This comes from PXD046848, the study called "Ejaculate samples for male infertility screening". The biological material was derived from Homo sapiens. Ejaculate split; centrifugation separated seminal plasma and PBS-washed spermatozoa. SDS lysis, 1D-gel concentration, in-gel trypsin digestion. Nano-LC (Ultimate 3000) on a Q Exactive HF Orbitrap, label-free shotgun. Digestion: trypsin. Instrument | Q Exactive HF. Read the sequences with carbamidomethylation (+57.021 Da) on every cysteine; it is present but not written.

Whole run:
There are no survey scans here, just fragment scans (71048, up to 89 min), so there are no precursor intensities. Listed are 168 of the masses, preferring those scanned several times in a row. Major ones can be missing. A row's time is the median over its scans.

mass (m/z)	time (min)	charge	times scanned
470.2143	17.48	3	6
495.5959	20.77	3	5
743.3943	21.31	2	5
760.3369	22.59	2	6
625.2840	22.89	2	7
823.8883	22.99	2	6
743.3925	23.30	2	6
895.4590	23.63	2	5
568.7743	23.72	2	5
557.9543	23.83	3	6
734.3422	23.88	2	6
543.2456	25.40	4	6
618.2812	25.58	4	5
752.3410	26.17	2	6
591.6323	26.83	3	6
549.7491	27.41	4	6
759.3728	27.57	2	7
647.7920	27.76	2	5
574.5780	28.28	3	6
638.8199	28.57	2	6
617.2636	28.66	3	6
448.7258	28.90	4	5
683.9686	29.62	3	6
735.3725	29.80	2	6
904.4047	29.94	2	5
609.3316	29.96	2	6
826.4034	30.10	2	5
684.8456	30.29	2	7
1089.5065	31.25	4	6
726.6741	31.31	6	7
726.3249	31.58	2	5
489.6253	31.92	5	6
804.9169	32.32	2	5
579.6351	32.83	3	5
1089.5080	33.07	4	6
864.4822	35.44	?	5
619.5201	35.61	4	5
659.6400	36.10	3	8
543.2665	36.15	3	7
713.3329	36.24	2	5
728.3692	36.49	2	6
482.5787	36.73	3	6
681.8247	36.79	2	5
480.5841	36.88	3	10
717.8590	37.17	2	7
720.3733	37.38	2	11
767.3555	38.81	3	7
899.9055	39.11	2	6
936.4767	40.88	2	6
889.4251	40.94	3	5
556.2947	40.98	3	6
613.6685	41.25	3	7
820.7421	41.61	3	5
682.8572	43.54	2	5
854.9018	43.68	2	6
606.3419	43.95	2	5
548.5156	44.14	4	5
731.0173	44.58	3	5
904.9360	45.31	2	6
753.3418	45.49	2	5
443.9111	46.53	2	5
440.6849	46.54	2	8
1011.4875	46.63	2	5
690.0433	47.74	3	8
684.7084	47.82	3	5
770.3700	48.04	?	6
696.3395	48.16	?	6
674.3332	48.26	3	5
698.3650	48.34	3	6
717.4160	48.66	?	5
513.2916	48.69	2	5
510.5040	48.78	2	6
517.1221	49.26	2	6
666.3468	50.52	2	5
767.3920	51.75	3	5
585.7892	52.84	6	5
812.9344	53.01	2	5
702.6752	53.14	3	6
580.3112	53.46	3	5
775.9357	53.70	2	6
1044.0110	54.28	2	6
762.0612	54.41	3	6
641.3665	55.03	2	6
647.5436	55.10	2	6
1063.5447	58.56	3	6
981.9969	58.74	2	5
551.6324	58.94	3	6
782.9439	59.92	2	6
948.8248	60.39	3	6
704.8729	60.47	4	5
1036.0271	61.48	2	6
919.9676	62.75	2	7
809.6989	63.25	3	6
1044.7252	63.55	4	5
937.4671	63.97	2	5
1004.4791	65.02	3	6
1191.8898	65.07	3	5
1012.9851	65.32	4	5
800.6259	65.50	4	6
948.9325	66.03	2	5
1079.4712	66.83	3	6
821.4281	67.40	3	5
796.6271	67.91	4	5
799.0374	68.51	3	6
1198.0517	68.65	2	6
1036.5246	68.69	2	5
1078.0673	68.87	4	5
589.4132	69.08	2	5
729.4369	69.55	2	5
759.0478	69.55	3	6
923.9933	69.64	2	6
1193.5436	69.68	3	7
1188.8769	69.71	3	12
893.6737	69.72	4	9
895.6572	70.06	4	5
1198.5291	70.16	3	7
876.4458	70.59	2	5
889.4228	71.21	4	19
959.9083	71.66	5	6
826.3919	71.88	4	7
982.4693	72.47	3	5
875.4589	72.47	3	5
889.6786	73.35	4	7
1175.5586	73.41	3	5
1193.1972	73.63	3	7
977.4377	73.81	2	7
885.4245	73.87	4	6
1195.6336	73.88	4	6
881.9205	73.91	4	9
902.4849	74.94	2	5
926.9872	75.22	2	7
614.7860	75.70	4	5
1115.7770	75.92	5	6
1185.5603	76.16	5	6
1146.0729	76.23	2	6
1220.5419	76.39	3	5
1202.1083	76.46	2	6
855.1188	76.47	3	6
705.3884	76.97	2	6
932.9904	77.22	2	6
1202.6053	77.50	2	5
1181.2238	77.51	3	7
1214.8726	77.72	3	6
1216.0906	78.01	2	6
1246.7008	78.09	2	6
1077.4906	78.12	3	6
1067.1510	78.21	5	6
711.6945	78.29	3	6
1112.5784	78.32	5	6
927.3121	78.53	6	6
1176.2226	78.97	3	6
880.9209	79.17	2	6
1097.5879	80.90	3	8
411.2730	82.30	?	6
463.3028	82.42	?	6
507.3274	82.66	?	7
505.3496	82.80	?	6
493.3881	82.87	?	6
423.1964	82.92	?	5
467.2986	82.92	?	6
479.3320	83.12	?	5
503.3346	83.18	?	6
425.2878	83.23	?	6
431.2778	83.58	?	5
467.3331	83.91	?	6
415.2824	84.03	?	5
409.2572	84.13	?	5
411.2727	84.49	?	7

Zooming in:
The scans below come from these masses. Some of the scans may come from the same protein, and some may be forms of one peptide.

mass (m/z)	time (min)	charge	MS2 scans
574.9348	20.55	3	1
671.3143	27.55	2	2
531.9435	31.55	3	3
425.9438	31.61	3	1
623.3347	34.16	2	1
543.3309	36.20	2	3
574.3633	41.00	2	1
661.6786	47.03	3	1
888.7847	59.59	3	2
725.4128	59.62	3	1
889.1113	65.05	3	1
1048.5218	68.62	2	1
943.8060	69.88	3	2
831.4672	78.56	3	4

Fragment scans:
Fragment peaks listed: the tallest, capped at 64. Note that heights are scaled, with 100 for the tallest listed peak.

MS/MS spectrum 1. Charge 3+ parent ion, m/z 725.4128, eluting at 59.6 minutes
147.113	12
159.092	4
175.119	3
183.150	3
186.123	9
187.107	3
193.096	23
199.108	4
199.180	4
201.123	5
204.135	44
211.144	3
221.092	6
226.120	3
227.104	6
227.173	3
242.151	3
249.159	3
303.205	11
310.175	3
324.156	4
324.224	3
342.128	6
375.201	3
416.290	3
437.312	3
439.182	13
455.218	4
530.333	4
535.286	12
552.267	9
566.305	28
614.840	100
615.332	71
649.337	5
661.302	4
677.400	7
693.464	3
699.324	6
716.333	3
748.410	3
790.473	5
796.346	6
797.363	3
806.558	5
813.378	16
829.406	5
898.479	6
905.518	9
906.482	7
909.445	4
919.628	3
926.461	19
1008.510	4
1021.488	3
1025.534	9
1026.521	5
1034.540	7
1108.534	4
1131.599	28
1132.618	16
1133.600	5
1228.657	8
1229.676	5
Assignment: LQKPLLILFSDGTVNPQYK (probable)
From: Thioredoxin domain-containing protein 16 (TXNDC16, Q9P2K2)
Fragment annotation: 147.113 = y1, 310.175 = y2, 535.286 = y4, 649.337 = y5, 748.410 = y6, 906.482 = y8, 1021.488 = y9, 1108.534 = y10, 242.151 = b2, 693.464 = b6, 806.558 = b7, 919.628 = b8
Further peaks fit a co-eluting peptide: GYPPEDIFNLVGK [z=2] - 204.135 = y2, 221.092 = b2, 303.205 = y3, 416.290 = y4, 530.333 = y5, 677.400 = y6, 1131.599 = y10, 1228.657 = y11

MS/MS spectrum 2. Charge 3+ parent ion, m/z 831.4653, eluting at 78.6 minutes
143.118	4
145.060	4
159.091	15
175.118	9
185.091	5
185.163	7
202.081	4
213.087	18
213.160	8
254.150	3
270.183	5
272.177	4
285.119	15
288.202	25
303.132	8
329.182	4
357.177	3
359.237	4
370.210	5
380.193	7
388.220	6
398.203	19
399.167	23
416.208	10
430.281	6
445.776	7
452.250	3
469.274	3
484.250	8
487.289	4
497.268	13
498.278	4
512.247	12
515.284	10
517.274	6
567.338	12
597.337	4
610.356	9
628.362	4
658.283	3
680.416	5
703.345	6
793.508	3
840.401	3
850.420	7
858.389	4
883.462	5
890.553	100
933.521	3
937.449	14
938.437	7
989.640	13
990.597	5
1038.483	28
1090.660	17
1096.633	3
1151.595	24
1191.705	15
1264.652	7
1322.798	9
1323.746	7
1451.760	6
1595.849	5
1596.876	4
Assignment: no peptide assigned

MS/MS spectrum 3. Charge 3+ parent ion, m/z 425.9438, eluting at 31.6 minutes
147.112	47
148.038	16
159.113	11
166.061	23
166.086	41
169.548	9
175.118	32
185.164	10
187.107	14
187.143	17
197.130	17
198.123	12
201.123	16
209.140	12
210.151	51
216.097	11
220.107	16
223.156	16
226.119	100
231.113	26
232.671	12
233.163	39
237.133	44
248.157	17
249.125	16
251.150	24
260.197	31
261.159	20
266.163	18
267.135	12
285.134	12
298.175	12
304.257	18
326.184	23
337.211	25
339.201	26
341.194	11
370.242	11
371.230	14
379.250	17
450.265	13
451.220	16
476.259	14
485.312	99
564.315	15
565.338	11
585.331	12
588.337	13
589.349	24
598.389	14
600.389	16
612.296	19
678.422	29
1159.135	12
Assignment: KHILSVLPQIK (secure)
From: Beta-defensin 129 (DEFB129, Q9H1M3)
Fragment annotation: 147.112 = y1, 260.197 = y2, 485.312 = y4, 598.389 = y5, 266.163 = b2, 379.250 = b3, 678.422 = b6, 370.242 = y3-H2O, 371.230 = y3-NH3, 339.201 = int(LPQ)

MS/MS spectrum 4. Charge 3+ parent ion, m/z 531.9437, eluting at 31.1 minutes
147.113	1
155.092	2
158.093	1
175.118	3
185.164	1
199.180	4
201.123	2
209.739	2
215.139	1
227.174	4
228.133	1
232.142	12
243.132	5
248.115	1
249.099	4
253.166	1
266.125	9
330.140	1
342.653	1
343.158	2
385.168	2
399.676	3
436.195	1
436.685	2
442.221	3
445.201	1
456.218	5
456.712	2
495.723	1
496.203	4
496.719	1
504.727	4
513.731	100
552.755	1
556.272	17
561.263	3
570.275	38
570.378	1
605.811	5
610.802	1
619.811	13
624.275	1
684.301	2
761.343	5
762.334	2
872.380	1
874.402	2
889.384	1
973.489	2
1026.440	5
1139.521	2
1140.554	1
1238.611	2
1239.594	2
Assignment: LEVILHNGACSPGAR (uncertain)
From: von Willebrand factor (VWF, P04275), if the peptide is right
Fragment annotation: 175.118 = y1, 889.384 = y9, 445.201 = y9++, 1026.440 = y10, 513.731 = y10++, 1139.521 = y11, 570.275 = y11++, 243.132 = b2, 158.093 = y1-NH3, 872.380 = y9-NH3, 436.195 = y9-H2O++, 436.685 = y9-NH3++, 504.727 = y10-H2O++, 561.263 = y11-H2O++, 215.139 = a2, 199.180 = int(IL-CO), 227.174 = int(IL)

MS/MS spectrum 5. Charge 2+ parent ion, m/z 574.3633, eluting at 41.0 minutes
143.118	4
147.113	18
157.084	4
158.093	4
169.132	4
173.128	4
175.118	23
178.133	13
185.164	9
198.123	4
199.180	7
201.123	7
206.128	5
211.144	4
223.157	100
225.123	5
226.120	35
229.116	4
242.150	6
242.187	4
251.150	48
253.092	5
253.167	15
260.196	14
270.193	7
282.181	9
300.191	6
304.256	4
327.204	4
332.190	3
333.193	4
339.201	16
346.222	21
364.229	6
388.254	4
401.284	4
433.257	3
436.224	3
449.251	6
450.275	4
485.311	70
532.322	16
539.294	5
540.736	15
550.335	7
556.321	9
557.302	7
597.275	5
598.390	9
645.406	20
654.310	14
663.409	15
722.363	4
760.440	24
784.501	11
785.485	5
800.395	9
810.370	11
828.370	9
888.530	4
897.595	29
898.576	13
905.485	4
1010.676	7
Compared with scan 3, the neutral mass is about 128.10 Da lighter. The peaks in common include scan 3's y1, y2, y4 and y5. Moved by the same mass: scan 3's b3 to 251.150 (b2 here), b6 to 550.335 (b5 here).
Assignment: HILSVLPQIK (secure)
From: Beta-defensin 129 (DEFB129, Q9H1M3)
Fragment annotation: 147.113 = y1, 260.196 = y2, 388.254 = y3, 485.311 = y4, 598.390 = y5, 784.501 = y7, 897.595 = y8, 1010.676 = y9, 251.150 = b2, 364.229 = b3, 550.335 = b5, 663.409 = b6, 888.530 = b8, 242.187 = y2-H2O, 346.222 = b3-H2O, 433.257 = b4-H2O, 532.322 = b5-H2O, 645.406 = b6-H2O, 223.157 = a2, 173.128 = int(LS-CO), 198.123 = int(PQ-CO), 201.123 = int(LS), 211.144 = int(LP), 226.120 = int(PQ), 242.150 = int(QI), 282.181 = int(LSV-H2O), 300.191 = int(LSV), 339.201 = int(LPQ)

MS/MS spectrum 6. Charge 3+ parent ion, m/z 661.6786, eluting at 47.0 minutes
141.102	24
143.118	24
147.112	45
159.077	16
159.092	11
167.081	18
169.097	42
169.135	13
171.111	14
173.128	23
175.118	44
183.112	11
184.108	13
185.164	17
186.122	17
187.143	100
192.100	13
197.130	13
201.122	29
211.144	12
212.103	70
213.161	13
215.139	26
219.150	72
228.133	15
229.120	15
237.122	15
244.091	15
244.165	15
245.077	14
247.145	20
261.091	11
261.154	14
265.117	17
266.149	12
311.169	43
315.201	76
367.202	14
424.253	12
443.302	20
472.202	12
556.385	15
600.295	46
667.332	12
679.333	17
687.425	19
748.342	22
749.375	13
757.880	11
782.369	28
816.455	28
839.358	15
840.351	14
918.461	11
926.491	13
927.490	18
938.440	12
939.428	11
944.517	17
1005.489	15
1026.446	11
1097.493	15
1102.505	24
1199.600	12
Assignment: GTPNVLNEDVQEMLKPAK (probable)
From: Beta-defensin 129 (DEFB129, Q9H1M3)
Fragment annotation: 147.112 = y1, 315.201 = y3, 443.302 = y4, 556.385 = y5, 687.425 = y6, 816.455 = y7, 944.517 = y8, 159.077 = b2, 201.122 = y2-NH3, 927.490 = y8-NH3, 749.375 = y13-NH3++, 679.333 = b7-NH3, 228.133 = a3, 311.169 = int(PNV), 424.253 = int(PNVL), 472.202 = int(LNED)

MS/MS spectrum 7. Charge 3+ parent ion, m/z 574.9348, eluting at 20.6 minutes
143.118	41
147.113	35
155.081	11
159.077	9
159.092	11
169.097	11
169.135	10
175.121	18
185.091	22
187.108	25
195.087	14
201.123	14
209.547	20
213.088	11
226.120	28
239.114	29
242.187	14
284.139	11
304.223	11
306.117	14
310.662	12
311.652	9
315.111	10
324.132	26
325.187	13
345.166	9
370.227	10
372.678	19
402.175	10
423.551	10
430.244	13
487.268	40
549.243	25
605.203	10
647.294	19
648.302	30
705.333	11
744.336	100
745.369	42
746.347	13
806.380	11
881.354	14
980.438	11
Assignment: GEHPQVTTEPCGPWK (secure)
From: Transmembrane protein 89 (TMEM89, A2RUT3)
Fragment annotation: 147.113 = y1, 430.244 = y3, 487.268 = y4, 647.294 = y5, 744.336 = y6, 372.678 = y6++, 324.132 = b3, 549.243 = b5, 648.302 = b6, 306.117 = b3-H2O, 159.077 = a2, 155.081 = int(GP), 201.123 = int(VT), 226.120 = int(PQ), 284.139 = int(PW), 315.111 = int(PCG), 325.187 = int(PQV), 159.092 = Imm-W

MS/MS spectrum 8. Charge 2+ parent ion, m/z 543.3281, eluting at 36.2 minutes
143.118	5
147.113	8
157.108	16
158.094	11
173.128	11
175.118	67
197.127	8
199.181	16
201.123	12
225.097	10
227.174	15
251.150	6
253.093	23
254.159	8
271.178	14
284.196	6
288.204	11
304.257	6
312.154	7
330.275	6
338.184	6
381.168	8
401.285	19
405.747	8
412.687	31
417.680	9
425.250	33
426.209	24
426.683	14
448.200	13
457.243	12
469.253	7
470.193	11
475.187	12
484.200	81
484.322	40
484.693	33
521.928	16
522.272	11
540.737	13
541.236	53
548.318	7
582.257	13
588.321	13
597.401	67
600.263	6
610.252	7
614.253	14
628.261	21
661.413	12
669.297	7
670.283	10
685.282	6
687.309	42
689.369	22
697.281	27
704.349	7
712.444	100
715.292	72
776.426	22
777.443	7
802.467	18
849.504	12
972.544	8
Assignment: LGILTHLYR (probable)
From: N-acetyl-D-glucosamine kinase (NAGK, Q9UJ70)
Fragment annotation: 175.118 = y1, 338.184 = y2, 588.321 = y4, 689.369 = y5, 802.467 = y6, 972.544 = y8, 284.196 = b3, 157.108 = y1-H2O, 158.094 = y1-NH3, 143.118 = a2

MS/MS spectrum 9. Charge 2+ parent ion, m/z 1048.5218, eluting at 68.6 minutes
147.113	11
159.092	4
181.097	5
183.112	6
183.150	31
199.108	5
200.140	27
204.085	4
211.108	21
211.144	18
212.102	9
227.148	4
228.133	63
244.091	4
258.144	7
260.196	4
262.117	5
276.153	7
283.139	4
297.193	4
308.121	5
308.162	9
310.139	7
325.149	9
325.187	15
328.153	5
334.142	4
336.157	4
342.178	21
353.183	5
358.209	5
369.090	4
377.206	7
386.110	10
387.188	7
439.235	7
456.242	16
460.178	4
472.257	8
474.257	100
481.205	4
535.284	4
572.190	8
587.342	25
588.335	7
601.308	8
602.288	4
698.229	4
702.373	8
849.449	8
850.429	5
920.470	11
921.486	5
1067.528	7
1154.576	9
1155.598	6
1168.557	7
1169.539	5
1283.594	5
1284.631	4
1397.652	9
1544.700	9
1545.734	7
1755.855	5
Assignment: NLNPIFNESFAFDIPTEK (secure)
From: Synaptotagmin-7 (SYT7, O43581)
Fragment annotation: 147.113 = y1, 276.153 = y2, 377.206 = y3, 474.257 = y4, 587.342 = y5, 702.373 = y6, 849.449 = y7, 920.470 = y8, 1067.528 = y9, 1154.576 = y10, 1283.594 = y11, 1397.652 = y12, 1544.700 = y13, 228.133 = b2, 342.178 = b3, 439.235 = b4, 258.144 = y2-H2O, 456.242 = y4-H2O, 211.108 = b2-NH3, 325.149 = b3-NH3, 535.284 = b5-NH3, 200.140 = a2, 181.097 = int(PT-H2O), 183.150 = int(PI-CO), 199.108 = int(PT), 211.144 = int(PI), 212.102 = int(NP), 244.091 = int(NE), 262.117 = int(FN), 310.139 = int(PTE-H2O), 325.187 = int(LNP), 328.153 = int(PTE), 334.142 = int(AFD), 472.257 = int(NPIF), 481.205 = int(FAFD)

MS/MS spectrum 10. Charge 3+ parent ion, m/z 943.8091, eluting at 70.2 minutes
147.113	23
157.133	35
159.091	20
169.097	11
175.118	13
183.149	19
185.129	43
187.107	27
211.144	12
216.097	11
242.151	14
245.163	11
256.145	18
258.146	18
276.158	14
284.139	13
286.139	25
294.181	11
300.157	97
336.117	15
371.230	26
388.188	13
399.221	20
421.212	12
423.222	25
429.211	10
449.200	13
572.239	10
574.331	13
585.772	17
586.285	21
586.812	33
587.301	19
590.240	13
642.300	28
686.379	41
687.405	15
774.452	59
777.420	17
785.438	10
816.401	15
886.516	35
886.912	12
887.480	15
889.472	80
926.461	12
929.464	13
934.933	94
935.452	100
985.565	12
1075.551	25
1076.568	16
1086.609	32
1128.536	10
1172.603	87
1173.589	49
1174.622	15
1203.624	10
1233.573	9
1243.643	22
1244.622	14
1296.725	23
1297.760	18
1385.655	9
Assignment: no reliable match

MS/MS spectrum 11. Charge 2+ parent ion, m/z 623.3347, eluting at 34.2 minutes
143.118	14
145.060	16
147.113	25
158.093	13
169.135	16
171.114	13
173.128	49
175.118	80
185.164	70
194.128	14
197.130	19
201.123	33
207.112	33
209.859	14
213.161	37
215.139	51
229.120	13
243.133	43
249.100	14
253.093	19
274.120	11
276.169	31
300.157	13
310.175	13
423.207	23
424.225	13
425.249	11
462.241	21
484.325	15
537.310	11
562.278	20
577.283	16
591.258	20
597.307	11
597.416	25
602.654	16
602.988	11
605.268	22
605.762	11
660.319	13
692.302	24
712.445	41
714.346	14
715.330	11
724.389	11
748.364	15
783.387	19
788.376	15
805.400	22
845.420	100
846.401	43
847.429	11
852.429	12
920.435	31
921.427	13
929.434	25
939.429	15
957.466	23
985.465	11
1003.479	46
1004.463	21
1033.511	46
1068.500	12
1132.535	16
Assignment: LVLDLTQQCR (secure)
From: Thioredoxin domain-containing protein 16 (TXNDC16, Q9P2K2)
Fragment annotation: 175.118 = y1, 591.258 = y4, 692.302 = y5, 805.400 = y6, 920.435 = y7, 1033.511 = y8, 213.161 = b2, 158.093 = y1-NH3, 788.376 = y6-NH3, 185.164 = a2

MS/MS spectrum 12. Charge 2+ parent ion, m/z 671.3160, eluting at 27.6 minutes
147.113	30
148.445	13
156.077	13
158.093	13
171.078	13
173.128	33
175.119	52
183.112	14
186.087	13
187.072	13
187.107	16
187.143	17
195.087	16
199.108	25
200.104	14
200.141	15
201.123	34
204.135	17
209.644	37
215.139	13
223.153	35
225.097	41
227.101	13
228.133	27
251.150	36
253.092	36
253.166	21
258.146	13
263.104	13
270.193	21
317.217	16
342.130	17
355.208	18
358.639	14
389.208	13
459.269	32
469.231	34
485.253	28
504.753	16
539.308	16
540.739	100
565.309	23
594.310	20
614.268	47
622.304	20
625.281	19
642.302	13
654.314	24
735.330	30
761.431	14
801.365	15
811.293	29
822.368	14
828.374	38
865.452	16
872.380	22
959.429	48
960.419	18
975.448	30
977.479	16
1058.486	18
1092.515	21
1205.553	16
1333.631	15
Assignment: none found

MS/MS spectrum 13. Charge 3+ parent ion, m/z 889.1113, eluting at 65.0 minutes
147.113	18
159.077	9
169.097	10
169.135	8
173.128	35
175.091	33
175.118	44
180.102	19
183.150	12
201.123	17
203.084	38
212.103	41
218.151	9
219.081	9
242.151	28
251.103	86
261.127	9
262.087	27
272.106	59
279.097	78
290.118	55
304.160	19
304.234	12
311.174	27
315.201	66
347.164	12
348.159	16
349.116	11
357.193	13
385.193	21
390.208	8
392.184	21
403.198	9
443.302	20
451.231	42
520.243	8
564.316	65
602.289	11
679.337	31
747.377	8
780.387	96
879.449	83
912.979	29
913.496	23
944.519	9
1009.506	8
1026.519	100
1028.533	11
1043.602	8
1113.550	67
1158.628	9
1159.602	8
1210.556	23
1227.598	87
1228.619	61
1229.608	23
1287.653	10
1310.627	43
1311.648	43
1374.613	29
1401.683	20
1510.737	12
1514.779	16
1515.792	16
Relative to scan 6, this peptide measures about 682.30 Da heavier. Recurring here: scan 6's y1, y3, y4 and y8.
Assignment: N(+0.98)YLQYGTPNVLNEDVQEMLKPAK (secure)
From: Beta-defensin 129 (DEFB129, Q9H1M3)
Fragment annotation: 147.113 = y1, 218.151 = y2, 315.201 = y3, 443.302 = y4, 944.519 = y8, 1043.602 = y9, 1158.628 = y10, 1287.653 = y11, 1401.683 = y12, 1514.779 = y13, 912.979 = y16++, 279.097 = b2, 392.184 = b3, 520.243 = b4, 201.123 = y2-NH3, 251.103 = a2, 1515.792 = y13 iso1

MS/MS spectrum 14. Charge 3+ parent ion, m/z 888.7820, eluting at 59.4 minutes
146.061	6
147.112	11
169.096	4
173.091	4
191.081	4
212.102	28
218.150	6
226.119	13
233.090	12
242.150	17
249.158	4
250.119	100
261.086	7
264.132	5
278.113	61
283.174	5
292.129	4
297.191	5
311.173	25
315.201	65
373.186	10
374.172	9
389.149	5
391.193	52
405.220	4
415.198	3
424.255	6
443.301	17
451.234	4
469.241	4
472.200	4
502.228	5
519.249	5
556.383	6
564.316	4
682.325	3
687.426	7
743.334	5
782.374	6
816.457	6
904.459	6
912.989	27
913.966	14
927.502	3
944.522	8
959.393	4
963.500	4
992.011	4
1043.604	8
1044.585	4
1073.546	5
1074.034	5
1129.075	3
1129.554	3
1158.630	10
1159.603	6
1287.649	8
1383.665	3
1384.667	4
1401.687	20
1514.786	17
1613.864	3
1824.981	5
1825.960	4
Compared with scan 13, the neutral mass is about 0.99 Da lighter. Recurring here: scan 13's y4, y8, y9, y10, y11, y12, y13 and y16++. Moved by the same mass: scan 13's b2 to 278.113, b3 to 391.193, b4 to 519.249.
Assignment: NYLQYGTPNVLNEDVQEMLKPAK (secure)
From: Beta-defensin 129 (DEFB129, Q9H1M3)
Fragment annotation: 147.112 = y1, 218.150 = y2, 315.201 = y3, 443.301 = y4, 556.383 = y5, 687.426 = y6, 816.457 = y7, 944.522 = y8, 1043.604 = y9, 1158.630 = y10, 1287.649 = y11, 1401.687 = y12, 1514.786 = y13, 1613.864 = y14, 1824.981 = y16, 912.989 = y16++, 963.500 = y17++, 992.011 = y18++, 1073.546 = y19++, 278.113 = b2, 391.193 = b3, 519.249 = b4, 682.325 = b5, 297.191 = y3-H2O, 927.502 = y8-NH3, 1384.667 = y12-NH3, 904.459 = y16-NH3++, 1129.075 = y20-NH3++, 261.086 = b2-NH3, 373.186 = b3-H2O, 374.172 = b3-NH3, 502.228 = b4-NH3, 250.119 = a2, 169.096 = int(PA), 212.102 = int(PN), 242.150 = int(LQ), 264.132 = int(QY-CO), 292.129 = int(QY), 311.173 = int(PNV), 389.149 = int(QEM), 424.255 = int(PNVL), 472.200 = int(LNED)

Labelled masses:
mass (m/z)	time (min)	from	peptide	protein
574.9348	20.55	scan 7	GEHPQVTTEPCGPWK	TMEM89
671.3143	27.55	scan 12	unassigned	-
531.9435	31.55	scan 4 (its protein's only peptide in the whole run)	LEVILHNGACSPGAR (only a guess)	VWF, if the peptide is right (rests on one peptide)
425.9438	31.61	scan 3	KHILSVLPQIK	DEFB129
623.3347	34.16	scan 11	LVLDLTQQCR	TXNDC16
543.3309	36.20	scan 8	LGILTHLYR	NAGK
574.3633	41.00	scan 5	HILSVLPQIK	DEFB129
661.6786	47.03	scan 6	GTPNVLNEDVQEMLKPAK	DEFB129
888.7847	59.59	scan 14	NYLQYGTPNVLNEDVQEMLKPAK	DEFB129
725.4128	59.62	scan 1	LQKPLLILFSDGTVNPQYK	TXNDC16
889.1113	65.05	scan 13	N(+0.98)YLQYGTPNVLNEDVQEMLKPAK	DEFB129
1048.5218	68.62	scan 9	NLNPIFNESFAFDIPTEK	SYT7
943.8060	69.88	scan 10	unassigned	-
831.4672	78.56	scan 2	unassigned	-

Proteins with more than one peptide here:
- Scans 1 and 11: 2 peptides of Thioredoxin domain-containing protein 16 (TXNDC16, Q9P2K2). These scans cover residues 218-227 and 628-646 of its 825 residues.
- Scans 3, 5, 6, 13 and 14: 4 peptides of Beta-defensin 129 (DEFB129, Q9H1M3). These scans cover residues 65-87 and 96-106 of its 183 residues.